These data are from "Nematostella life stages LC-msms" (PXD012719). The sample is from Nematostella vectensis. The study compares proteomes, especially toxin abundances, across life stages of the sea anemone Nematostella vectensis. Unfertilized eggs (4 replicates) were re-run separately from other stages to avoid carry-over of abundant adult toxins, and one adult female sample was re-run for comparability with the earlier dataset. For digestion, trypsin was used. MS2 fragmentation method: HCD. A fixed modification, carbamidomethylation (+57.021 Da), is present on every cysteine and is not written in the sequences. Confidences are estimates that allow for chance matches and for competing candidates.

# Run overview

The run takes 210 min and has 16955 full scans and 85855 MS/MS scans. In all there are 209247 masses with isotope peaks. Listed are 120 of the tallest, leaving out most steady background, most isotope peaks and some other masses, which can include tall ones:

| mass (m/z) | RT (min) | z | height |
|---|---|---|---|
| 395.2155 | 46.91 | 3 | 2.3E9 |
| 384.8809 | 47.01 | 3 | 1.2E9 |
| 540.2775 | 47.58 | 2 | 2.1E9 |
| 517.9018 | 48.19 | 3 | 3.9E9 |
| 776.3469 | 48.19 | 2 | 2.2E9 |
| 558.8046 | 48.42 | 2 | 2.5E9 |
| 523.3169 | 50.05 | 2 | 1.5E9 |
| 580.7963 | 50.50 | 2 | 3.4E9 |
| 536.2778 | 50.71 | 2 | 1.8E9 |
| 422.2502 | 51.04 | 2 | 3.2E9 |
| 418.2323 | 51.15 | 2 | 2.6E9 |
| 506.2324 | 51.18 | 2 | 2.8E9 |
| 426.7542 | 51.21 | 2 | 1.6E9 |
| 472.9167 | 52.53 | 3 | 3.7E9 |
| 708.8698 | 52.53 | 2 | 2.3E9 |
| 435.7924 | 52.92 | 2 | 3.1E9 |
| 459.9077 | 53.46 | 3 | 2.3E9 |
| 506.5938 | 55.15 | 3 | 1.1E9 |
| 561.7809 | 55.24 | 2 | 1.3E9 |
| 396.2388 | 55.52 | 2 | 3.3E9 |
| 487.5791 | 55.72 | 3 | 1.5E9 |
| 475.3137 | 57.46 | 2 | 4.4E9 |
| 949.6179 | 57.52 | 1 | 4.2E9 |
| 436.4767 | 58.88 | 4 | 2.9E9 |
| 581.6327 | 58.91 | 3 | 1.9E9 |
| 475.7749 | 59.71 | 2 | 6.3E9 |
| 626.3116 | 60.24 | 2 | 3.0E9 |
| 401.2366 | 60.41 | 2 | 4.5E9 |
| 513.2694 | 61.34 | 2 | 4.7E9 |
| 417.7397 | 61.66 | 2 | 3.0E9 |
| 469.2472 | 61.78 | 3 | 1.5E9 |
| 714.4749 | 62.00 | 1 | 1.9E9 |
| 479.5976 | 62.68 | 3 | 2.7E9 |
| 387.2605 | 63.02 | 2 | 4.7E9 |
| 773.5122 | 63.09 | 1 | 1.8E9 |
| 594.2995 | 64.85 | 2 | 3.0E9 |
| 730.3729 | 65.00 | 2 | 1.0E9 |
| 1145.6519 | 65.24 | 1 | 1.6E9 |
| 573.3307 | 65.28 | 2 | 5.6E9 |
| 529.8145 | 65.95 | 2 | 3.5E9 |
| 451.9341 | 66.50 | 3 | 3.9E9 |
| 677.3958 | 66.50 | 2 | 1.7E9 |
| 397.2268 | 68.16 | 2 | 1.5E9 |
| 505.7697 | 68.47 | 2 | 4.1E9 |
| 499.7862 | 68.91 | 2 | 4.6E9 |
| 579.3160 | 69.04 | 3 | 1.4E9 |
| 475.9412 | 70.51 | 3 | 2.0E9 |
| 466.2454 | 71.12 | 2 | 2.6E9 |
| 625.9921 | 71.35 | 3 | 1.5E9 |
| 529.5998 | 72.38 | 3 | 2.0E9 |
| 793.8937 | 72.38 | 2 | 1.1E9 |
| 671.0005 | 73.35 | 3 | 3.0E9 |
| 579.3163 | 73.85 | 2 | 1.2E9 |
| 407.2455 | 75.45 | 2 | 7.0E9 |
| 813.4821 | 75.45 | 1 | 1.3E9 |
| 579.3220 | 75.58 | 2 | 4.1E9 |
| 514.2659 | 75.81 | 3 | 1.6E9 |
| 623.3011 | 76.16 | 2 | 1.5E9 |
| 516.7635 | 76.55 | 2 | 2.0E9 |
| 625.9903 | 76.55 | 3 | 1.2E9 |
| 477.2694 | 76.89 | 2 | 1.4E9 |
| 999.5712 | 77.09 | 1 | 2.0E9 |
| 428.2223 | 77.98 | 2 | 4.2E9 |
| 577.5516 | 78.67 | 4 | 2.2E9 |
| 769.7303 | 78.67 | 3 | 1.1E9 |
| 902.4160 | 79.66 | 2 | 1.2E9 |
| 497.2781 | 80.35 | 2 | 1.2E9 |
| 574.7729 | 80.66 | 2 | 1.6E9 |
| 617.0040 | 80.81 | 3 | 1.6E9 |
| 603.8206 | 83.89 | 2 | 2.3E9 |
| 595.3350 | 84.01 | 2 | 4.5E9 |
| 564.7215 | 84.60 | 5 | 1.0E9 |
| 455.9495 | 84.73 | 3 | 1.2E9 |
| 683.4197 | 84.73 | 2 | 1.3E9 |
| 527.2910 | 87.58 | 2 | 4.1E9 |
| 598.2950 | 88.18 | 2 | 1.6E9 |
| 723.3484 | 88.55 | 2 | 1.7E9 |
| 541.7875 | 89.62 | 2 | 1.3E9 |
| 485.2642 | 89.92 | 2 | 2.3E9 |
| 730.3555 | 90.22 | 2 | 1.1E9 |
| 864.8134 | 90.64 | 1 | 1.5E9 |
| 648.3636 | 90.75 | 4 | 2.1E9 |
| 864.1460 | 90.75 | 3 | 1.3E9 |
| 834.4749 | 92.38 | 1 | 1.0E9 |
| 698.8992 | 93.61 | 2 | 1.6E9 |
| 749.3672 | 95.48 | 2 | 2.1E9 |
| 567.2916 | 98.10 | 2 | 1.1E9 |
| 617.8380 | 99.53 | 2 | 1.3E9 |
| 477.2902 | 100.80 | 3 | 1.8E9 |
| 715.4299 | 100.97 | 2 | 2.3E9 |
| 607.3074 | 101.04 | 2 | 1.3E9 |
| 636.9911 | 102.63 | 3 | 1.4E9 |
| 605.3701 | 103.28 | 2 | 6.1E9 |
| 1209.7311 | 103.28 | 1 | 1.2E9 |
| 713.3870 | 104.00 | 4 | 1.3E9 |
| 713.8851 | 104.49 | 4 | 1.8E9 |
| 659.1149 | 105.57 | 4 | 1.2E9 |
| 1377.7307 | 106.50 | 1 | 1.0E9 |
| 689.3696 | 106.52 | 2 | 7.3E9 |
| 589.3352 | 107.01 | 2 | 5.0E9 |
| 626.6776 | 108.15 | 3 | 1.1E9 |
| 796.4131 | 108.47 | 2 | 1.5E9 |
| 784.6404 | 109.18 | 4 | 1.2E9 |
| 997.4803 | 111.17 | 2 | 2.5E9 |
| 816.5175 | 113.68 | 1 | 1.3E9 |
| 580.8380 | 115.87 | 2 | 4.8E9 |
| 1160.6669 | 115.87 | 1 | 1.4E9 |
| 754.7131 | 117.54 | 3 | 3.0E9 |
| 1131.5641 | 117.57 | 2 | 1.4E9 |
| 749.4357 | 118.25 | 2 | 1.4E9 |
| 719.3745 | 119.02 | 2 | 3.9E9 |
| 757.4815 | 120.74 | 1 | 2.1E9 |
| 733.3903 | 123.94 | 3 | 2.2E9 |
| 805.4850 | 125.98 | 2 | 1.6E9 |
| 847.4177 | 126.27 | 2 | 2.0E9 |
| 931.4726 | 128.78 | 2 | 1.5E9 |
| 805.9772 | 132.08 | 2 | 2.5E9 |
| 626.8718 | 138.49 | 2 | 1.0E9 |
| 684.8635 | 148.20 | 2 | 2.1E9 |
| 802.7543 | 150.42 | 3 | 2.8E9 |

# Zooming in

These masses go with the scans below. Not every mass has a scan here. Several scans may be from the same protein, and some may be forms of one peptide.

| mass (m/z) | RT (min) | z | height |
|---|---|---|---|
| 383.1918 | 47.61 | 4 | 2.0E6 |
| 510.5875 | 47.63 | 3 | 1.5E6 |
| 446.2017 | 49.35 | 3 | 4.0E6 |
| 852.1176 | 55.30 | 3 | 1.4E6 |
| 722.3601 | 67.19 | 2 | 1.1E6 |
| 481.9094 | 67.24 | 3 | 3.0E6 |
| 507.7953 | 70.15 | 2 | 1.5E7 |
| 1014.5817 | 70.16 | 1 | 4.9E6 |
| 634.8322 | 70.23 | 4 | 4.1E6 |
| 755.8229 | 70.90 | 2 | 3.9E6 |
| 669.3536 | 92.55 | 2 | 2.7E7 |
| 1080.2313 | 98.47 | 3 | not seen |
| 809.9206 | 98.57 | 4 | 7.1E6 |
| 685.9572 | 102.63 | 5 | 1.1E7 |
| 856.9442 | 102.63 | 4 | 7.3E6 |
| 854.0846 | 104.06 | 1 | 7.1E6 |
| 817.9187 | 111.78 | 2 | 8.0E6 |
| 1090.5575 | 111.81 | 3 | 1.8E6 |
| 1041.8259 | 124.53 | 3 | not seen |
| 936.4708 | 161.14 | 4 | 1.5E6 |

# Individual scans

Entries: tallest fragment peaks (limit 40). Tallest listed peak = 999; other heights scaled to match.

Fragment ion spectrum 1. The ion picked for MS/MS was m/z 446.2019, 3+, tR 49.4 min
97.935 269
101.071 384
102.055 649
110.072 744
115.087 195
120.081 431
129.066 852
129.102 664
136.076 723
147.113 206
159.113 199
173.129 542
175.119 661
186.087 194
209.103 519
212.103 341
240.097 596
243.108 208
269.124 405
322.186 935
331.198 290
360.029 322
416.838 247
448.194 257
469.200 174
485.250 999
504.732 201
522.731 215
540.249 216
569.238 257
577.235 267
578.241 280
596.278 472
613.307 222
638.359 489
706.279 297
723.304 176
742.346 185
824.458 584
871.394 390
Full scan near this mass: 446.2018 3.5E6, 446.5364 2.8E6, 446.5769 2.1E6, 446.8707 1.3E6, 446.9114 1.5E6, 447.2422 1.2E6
Candidate: EQAHEEQYFR
Certainty: 0.99
Peak annotations: imm(Q) (101.07) | a1 (102.06) | imm(H) (110.07) | imm(F) (120.08) | imm(Y) (136.08) | y1 (175.12) | internal-AH (209.10) | b2-H2O (240.10) | y2 (322.19) | b4-H2O (448.19) | y3 (485.25) | y7²⁺ (504.73) | y8²⁺ (540.25) | b5-H2O (577.24) | y4-NH3 (596.28) | y4 (613.31) | b6-H2O (706.28) | y5 (742.35) | y6 (871.39)

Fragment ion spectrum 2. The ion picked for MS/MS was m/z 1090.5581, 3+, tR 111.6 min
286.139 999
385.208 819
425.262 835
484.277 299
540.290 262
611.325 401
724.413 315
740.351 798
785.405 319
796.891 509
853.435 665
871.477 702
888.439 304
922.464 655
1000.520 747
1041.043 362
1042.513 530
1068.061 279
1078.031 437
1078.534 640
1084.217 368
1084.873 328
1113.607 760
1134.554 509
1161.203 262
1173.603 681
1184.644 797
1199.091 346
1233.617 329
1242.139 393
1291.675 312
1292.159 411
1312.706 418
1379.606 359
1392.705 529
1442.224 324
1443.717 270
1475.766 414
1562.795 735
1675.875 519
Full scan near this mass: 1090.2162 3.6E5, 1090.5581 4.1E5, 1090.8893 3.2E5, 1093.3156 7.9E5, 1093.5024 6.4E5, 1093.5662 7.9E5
Candidate: GVEVVSDVHPDHAHILSYQALEFLADLHR selected as M+2
Certainty: 0.99
Peak annotations: b3 (286.14) | b4 (385.21) | y3 (425.26) | b5 (484.28) | y4 (540.29) | y5 (611.33) | y6 (724.41) | b14²⁺ (740.35) | b8 (785.41) | b15²⁺ (796.89) | b16²⁺ (853.44) | y7 (871.48) | b9 (922.46) | y8 (1000.52) | b19²⁺ (1042.51) | b20²⁺ (1078.03) | b20²⁺ 13C (1078.53) | parent-NH3³⁺ (1084.22) | y9 (1113.61) | b11 (1134.55) | y20²⁺ (1173.60) | y10 (1184.64) | b22²⁺ (1199.09) | y21-NH3²⁺ (1233.62) | y21²⁺ (1242.14) | y22²⁺ (1291.68) | y11 (1312.71) | y24²⁺ (1392.71) | y25²⁺ (1442.22) | y12 (1475.77) | y13 (1562.80) | y14 (1675.88)

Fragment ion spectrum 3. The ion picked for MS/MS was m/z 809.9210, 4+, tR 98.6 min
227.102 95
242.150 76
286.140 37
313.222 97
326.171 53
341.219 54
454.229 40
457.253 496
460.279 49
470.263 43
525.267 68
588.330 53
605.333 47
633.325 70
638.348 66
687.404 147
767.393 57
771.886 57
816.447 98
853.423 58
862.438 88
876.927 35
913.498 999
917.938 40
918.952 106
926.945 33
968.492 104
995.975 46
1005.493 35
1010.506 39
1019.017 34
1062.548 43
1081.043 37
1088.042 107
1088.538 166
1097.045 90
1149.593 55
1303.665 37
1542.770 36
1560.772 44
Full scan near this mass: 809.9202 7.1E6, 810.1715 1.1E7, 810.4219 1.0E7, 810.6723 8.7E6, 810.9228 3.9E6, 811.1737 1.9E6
Candidate: LAGVEYPVTPIHHQYMVTSSIPEVQALEK
Certainty: 0.99
Peak annotations: internal-PE (227.10) | b3 (242.15) | internal-GVE (286.14) | a4 (313.22) | internal-PEV (326.17) | b4 (341.22) | internal-PEVQ (454.23) | y8²⁺ (457.25) | y4 (460.28) | b5 (470.26) | internal-PEVQA (525.27) | y5 (588.33) | a6 (605.33) | b6 (633.33) | internal-PEVQAL (638.35) | y6 (687.40) | y7 (816.45) | y8 (913.50) | b16²⁺ (918.95) | b17²⁺ (968.49) | b18-NH3²⁺ (1010.51) | b18²⁺ (1019.02) | b20-H2O²⁺ (1097.05)

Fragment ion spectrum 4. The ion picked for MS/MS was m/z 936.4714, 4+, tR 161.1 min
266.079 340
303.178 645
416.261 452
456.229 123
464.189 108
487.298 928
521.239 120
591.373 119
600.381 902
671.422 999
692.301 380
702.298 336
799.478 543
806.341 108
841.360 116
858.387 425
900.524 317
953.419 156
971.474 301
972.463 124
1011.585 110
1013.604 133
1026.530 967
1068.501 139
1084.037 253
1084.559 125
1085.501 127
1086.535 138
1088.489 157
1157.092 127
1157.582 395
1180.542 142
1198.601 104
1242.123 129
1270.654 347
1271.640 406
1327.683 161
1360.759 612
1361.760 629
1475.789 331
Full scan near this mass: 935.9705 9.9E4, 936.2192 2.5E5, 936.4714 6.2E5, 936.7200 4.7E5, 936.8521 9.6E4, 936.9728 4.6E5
Candidate: MVPIMNMDGVLGGLFNPGDGHIDPYSLTQALAIGAR selected as M+2
Certainty: 0.55
Runners-up: MVPIMNMDGVLGGLFN[Deamidated]PGDGHIDPYSLTQALAIGAR selected as M+1, 0.30
Either deamidation, or the instrument picked a heavier isotope.
Peak annotations, taking the likeliest candidate: y3 (303.18) | y4 (416.26) | internal-PIMN (456.23) | internal-PGDGH (464.19) | y5 (487.30) | y6 (600.38) | y7 (671.42) | internal-PIMNMD (702.30) | y8 (799.48) | y9 (900.52) | y10 (1013.60) | y20²⁺ (1026.53) | b21-NH3²⁺ (1068.50) | b10 (1088.49) | y22²⁺ (1157.09) | y24²⁺ (1242.12) | y25²⁺ (1270.65) | y13 (1360.76) | y13 13C (1361.76) | y14 (1475.79)

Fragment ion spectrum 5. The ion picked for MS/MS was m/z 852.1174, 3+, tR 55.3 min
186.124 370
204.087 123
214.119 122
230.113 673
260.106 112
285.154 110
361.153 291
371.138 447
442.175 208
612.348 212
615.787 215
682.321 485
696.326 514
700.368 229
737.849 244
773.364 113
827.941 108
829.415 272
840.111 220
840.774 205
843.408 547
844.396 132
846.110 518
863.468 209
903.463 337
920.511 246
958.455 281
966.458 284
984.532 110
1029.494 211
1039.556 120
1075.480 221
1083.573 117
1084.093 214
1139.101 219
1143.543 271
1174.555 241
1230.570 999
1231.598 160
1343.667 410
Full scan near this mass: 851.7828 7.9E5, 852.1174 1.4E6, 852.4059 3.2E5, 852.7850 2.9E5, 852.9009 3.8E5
Candidate: QMQAQQLAALKEHQEHLIATHK selected as M+1
Certainty: 0.40
Runners-up: QMQAQQLAALKEHQ[Deamidated]EHLIATHK, 0.15; something else, 0.45
Either deamidation, or the instrument picked a heavier isotope.
Peak annotations, taking the likeliest candidate: b2 (260.11) | b3-NH3 (371.14) | b4-NH3 (442.18) | y14²⁺ (827.94) | parent-NH3³⁺ (846.11) | y15²⁺ (863.47) | y18-NH3²⁺ (1039.56) | b10 (1083.57) | y20-NH3²⁺ (1139.10)

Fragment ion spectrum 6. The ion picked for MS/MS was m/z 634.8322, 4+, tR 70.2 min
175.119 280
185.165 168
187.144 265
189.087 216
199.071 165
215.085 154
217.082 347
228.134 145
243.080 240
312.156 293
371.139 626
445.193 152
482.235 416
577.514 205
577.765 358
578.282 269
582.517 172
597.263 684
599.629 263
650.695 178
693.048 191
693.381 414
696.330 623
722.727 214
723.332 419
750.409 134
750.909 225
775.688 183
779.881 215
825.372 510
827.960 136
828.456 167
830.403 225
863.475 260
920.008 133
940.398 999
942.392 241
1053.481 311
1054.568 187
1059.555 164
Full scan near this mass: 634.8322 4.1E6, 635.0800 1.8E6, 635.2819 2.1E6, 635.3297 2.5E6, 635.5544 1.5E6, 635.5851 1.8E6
Candidate: [Gln->pyro-Glu]-QMQAQQLAALKEHQEHLIATHK
Certainty: 0.60
Runners-up: something else, 0.40
Peak annotations: a2 (215.09) | b2 (243.08) | b3 (371.14) | y19³⁺ (722.73) | y14²⁺ (827.96) | y14²⁺ 13C (828.46) | y15²⁺ (863.48) | y16²⁺ (920.01) | y9-NH3 (1059.56)

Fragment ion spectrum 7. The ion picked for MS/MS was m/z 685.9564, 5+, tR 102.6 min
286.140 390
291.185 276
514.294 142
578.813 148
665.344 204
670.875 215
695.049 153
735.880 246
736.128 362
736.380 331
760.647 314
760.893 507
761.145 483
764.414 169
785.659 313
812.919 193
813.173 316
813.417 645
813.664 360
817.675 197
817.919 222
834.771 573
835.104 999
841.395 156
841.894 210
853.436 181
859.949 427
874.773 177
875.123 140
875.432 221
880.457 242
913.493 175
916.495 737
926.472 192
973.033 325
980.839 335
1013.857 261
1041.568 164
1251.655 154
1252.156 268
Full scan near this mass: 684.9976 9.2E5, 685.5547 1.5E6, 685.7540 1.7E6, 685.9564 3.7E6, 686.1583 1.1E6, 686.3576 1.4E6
Candidate: GVEVVSDVHPDHAHILSYQALEFLADLHRR selected as M+2
Certainty: 0.90
Peak annotations: b3 (286.14) | y4²⁺ (291.19) | y8²⁺ (514.29) | y9²⁺ (578.81) | y11²⁺ (670.88) | y21³⁺ (834.77) | y21³⁺ 13C (835.10) | b16²⁺ (853.44) | y14²⁺ (859.95) | y22³⁺ (880.46) | y15²⁺ (916.50) | y16²⁺ (973.03) | y25³⁺ (980.84) | y26³⁺ (1013.86) | y17²⁺ (1041.57) | y21²⁺ (1251.66) | y21²⁺ 13C (1252.16)

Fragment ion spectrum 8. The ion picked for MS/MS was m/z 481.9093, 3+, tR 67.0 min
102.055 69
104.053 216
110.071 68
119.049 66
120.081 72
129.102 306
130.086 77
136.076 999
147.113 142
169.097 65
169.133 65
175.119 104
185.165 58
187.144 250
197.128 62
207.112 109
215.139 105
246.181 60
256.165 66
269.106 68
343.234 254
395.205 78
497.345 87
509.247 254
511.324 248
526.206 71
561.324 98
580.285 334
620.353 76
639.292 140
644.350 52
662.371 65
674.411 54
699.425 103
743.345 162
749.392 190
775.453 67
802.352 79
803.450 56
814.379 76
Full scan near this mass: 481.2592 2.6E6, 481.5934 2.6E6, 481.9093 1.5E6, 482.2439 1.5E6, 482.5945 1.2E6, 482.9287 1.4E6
Candidate: MHGAEIYMPAPVK
Certainty: 0.99
Peak annotations: imm(E) (102.06) | imm(M) (104.05) | imm(H) (110.07) | y1-H2O (129.10) | y1-NH3 (130.09) | imm(Y) (136.08) | y1 (147.11) | internal-PA (169.10) | internal-PV-CO (169.13) | internal-PV (197.13) | y2 (246.18) | y5²⁺ (256.17) | b2 (269.11) | y3 (343.23) | y5 (511.32) | b5 (526.21) | b6 (639.29) | b7 (802.35)

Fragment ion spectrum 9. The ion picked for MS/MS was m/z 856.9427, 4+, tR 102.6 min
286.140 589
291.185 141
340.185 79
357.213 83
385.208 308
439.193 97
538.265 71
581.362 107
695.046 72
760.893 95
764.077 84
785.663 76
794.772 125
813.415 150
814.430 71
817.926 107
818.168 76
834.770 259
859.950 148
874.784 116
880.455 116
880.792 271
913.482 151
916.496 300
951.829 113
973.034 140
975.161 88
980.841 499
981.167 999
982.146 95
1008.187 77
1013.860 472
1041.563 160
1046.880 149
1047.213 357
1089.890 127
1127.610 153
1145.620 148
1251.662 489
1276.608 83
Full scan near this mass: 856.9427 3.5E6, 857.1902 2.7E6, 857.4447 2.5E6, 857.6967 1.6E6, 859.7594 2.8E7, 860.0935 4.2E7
Candidate: GVEVVSDVHPDHAHILSYQALEFLADLHRR selected as M+1
Certainty: 0.90
Peak annotations: b3 (286.14) | y4²⁺ (291.19) | y5-NH3²⁺ (340.19) | a4 (357.21) | b4 (385.21) | internal-SDVH (439.19) | y4 (581.36) | y19³⁺ (764.08) | y21³⁺ (834.77) | y14²⁺ (859.95) | y22³⁺ (880.46) | y22³⁺ 13C (880.79) | y23³⁺ (913.48) | y15²⁺ (916.50) | y24³⁺ (951.83) | y16²⁺ (973.03) | y25³⁺ (980.84) | y25³⁺ 13C (981.17) | y26³⁺ (1013.86) | y17²⁺ (1041.56) | y27³⁺ (1046.88) | y27³⁺ 13C (1047.21) | y28³⁺ (1089.89) | y19²⁺ (1145.62) | y21²⁺ (1251.66)

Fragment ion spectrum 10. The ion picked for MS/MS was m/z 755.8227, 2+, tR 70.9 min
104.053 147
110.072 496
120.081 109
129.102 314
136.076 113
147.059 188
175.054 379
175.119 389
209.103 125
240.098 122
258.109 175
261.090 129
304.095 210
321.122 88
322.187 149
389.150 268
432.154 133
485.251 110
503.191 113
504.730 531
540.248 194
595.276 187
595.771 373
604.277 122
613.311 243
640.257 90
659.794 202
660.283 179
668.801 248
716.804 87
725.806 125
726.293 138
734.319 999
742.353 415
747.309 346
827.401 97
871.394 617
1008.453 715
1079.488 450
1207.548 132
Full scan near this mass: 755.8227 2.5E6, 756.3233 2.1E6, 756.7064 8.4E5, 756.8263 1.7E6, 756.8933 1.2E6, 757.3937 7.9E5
Against scan 1, the neutral mass is about 174.05 Da heavier. The peaks in common include that scan's y1, y2, y3, y4, y5, y6, y7²⁺ and y8²⁺.
Candidate: [Carbamyl]-MEQAHEEQYFR
Certainty: 0.90
Peak annotations: imm(M) (104.05) | imm(H) (110.07) | imm(F) (120.08) | imm(Y) (136.08) | a1 (147.06) | b1 (175.05) | y1 (175.12) | internal-AH (209.10) | internal-EQ-H2O (240.10) | internal-EQ (258.11) | b2 (304.10) | y2 (322.19) | b3 (432.15) | y3 (485.25) | b4 (503.19) | y7²⁺ (504.73) | y8²⁺ (540.25) | y9-H2O²⁺ (595.28) | y9-NH3²⁺ (595.77) | y9²⁺ (604.28) | y4 (613.31) | y10-H2O²⁺ (659.79) | y10-NH3²⁺ (660.28) | y10²⁺ (668.80) | y5 (742.35) | parent-NH3²⁺ (747.31) | y6 (871.39) | y7 (1008.45) | y8 (1079.49) | y9 (1207.55)

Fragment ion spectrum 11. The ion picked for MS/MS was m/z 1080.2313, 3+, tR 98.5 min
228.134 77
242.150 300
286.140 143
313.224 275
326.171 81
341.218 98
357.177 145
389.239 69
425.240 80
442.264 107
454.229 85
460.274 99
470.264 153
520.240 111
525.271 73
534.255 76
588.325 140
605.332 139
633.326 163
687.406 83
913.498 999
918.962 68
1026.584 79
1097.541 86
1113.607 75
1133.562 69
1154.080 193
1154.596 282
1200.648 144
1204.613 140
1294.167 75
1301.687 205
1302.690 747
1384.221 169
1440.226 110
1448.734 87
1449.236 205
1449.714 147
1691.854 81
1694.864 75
Candidate: LAGVEYPVTPIHHQYMVTSSIPEVQALEK selected as M+2
Certainty: 0.99
Peak annotations: internal-VQ (228.13) | b3 (242.15) | internal-GVE (286.14) | a4 (313.22) | internal-PEV (326.17) | b4 (341.22) | internal-EVQ (357.18) | y3 (389.24) | y4-H2O (442.26) | internal-PEVQ (454.23) | y4 (460.27) | b5 (470.26) | internal-PEVQA (525.27) | y5 (588.33) | a6 (605.33) | b6 (633.33) | y6 (687.41) | y8 (913.50) | b16²⁺ (918.96) | y9 (1026.58) | b20-NH3²⁺ (1097.54) | y10 (1113.61) | y20²⁺ (1154.08) | y11 (1200.65) | y21²⁺ (1204.61) | y23-NH3²⁺ (1294.17) | y12 (1301.69) | y23²⁺ (1302.69) | y24²⁺ (1384.22) | y25-NH3²⁺ (1440.23) | y25²⁺ (1448.73) | y25²⁺ 13C (1449.24) | y15 (1694.86)

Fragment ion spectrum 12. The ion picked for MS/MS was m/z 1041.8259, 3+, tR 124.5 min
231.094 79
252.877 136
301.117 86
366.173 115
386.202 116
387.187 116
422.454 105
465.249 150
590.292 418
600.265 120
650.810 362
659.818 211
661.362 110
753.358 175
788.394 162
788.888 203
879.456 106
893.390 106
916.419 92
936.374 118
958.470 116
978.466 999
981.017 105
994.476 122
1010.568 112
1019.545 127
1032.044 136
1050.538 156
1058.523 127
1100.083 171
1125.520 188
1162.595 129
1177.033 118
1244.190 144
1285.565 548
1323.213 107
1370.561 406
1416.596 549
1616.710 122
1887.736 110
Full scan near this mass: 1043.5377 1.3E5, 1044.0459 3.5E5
Candidate: EHVVITEADGPSTVASLMCFPQYWQEK selected as M+1
Certainty: 0.90
Peak annotations: b3 (366.17) | y3-H2O (386.20) | y3-NH3 (387.19) | b4 (465.25) | y4 (590.29) | b13-H2O²⁺ (659.82) | b6-H2O (661.36) | y5 (753.36) | b16-H2O²⁺ (788.39) | b16-H2O²⁺ 13C (788.89) | b8 (879.46) | y7 (978.47) | b9 (994.48) | y8 (1125.52) | b22-NH3²⁺ (1177.03) | y9 (1285.57) | y10 (1416.60) | y12 (1616.71)

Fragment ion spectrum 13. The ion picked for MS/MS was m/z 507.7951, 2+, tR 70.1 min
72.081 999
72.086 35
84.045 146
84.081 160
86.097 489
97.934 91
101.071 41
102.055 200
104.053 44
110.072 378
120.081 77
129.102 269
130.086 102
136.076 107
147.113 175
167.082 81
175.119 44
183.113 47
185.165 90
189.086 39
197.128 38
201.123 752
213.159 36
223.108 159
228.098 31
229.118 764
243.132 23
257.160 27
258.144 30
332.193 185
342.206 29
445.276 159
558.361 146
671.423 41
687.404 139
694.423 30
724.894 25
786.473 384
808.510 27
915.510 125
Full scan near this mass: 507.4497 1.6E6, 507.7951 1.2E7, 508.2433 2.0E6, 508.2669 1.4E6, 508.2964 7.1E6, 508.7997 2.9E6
Candidate: VEVEILGQK
Certainty: 0.99
Peak annotations: imm(V) (72.08) | imm(E-H2O) (84.05) | imm(K-NH3) (84.08) | imm(L/I) (86.10) | imm(Q) (101.07) | imm(E) (102.06) | y1-H2O (129.10) | y1-NH3 (130.09) | y1 (147.11) | a2 (201.12) | b2 (229.12) | internal-EI (243.13) | y2-H2O (257.16) | y2-NH3 (258.14) | y3 (332.19) | y4 (445.28) | y5 (558.36) | y6 (687.40) | y7 (786.47) | y8 (915.51)

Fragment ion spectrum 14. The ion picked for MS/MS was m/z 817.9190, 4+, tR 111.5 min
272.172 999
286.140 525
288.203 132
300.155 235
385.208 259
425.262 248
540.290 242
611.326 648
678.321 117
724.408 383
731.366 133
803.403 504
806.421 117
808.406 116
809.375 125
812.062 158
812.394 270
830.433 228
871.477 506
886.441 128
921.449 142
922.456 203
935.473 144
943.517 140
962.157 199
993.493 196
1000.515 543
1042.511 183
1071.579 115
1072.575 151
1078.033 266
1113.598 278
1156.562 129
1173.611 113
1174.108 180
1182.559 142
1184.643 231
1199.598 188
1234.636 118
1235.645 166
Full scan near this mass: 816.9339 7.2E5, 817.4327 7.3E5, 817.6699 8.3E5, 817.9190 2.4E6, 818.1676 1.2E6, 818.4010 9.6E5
Candidate: GVEVVSDVHPDHAHILSYQALEFLADLHR selected as M+1
Certainty: 0.90
Peak annotations: b3 (286.14) | internal-LAD (300.16) | b4 (385.21) | y3 (425.26) | y4 (540.29) | y5 (611.33) | y6 (724.41) | y7 (871.48) | b24³⁺ (886.44) | b9 (922.46) | y8 (1000.52) | b19²⁺ (1042.51) | b20²⁺ (1078.03) | y9 (1113.60) | y20²⁺ (1173.61) | y20²⁺ 13C (1174.11) | y10 (1184.64)

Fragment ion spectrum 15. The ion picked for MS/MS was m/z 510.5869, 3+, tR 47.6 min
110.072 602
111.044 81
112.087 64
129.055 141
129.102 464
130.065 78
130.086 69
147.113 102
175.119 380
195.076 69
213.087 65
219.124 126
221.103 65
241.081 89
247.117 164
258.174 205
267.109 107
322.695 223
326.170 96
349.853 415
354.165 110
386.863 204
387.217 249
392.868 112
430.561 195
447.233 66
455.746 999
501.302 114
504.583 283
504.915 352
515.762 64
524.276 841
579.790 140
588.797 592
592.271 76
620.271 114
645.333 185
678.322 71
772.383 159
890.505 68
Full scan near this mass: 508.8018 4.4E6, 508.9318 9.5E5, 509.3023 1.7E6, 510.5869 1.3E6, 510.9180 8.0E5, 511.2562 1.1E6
Candidate: [Gln->pyro-Glu]-QEIEHHEEAIRR
Certainty: 0.99
Peak annotations: imm(H) (110.07) | imm(R-NH3) (112.09) | y1 (175.12) | a2 (213.09) | b2 (241.08) | y4²⁺ (258.17) | internal-EH (267.11) | y5²⁺ (322.70) | a3 (326.17) | b3 (354.17) | y6²⁺ (387.22) | y9³⁺ (392.87) | y10³⁺ (430.56) | y7-NH3²⁺ (447.23) | y7²⁺ (455.75) | parent-H2O³⁺ (504.58) | parent-NH3³⁺ (504.92) | y8-NH3²⁺ (515.76) | y8²⁺ (524.28) | y9-H2O²⁺ (579.79) | y9²⁺ (588.80) | a5 (592.27) | b5 (620.27) | y10²⁺ (645.33) | b11²⁺ (678.32)

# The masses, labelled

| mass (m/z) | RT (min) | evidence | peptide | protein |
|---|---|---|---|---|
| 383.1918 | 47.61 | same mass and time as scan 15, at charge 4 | [Gln->pyro-Glu]-QEIEHHEEAIRR | ATP synthase F1 subunit epsilon (A7SS84) |
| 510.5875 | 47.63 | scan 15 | [Gln->pyro-Glu]-QEIEHHEEAIRR | ATP synthase F1 subunit epsilon (A7SS84) |
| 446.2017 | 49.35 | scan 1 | EQAHEEQYFR | ATP synthase F1 subunit epsilon (A7SS84) |
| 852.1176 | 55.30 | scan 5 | QMQAQQLAALKEHQEHLIATHK selected as M+1 (only a guess) | ATP synthase F1 subunit epsilon (A7SS84), if the peptide is right |
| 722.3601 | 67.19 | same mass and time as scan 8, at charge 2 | MHGAEIYMPAPVK | Dimethylglycine dehydrogenase, mitochondrial (A7S7H8) |
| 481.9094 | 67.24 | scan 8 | MHGAEIYMPAPVK | Dimethylglycine dehydrogenase, mitochondrial (A7S7H8) |
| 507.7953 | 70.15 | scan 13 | VEVEILGQK | Dimethylglycine dehydrogenase, mitochondrial (A7S7H8) |
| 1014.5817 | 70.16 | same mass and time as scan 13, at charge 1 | VEVEILGQK | Dimethylglycine dehydrogenase, mitochondrial (A7S7H8) |
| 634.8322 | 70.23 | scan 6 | [Gln->pyro-Glu]-QMQAQQLAALKEHQEHLIATHK (uncertain) | ATP synthase F1 subunit epsilon (A7SS84), if the peptide is right |
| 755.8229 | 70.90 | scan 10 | [Carbamyl]-MEQAHEEQYFR | ATP synthase F1 subunit epsilon (A7SS84) |
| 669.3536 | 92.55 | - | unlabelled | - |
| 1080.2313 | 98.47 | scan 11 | LAGVEYPVTPIHHQYMVTSSIPEVQALEK selected as M+2 | Dimethylglycine dehydrogenase, mitochondrial (A7S7H8) |
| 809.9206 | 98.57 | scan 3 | LAGVEYPVTPIHHQYMVTSSIPEVQALEK | Dimethylglycine dehydrogenase, mitochondrial (A7S7H8) |
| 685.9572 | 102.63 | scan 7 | GVEVVSDVHPDHAHILSYQALEFLADLHRR selected as M+2 | Malate synthase (A7RM90) |
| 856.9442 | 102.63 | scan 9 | GVEVVSDVHPDHAHILSYQALEFLADLHRR selected as M+1 | Malate synthase (A7RM90) |
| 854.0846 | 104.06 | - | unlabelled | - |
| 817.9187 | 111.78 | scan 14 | GVEVVSDVHPDHAHILSYQALEFLADLHR selected as M+1 | Malate synthase (A7RM90) |
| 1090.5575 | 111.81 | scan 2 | GVEVVSDVHPDHAHILSYQALEFLADLHR selected as M+2 | Malate synthase (A7RM90) |
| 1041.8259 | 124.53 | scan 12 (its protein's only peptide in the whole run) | EHVVITEADGPSTVASLMCFPQYWQEK selected as M+1 | Pyridoxal-dependent decarboxylase domain-containing protein 1 (A7T539) (rests on one peptide) |
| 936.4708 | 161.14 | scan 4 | MVPIMNMDGVLGGLFNPGDGHIDPYSLTQALAIGAR selected as M+2 (uncertain) | Dimethylglycine dehydrogenase, mitochondrial (A7S7H8) |

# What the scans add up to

- Scans 1, 10 and 15: 3 peptides of ATP synthase F1 subunit epsilon (NEMVEDRAFT_v1g247074, A7SS84). These scans cover residues 58-68 and 91-102 of its 121 residues. Scans 5 and 6 may belong here too.
- Scans 2, 7, 9 and 14: 2 peptides of Malate synthase (NEMVEDRAFT_v1g160432, A7RM90). These scans cover residues 8-37 of its 530 residues.
- Scans 3, 4, 8, 11 and 13: 4 peptides of Dimethylglycine dehydrogenase, mitochondrial (NEMVEDRAFT_v1g243380, A7S7H8). These scans cover residues 175-223, 261-289 and 831-839 of its 873 residues.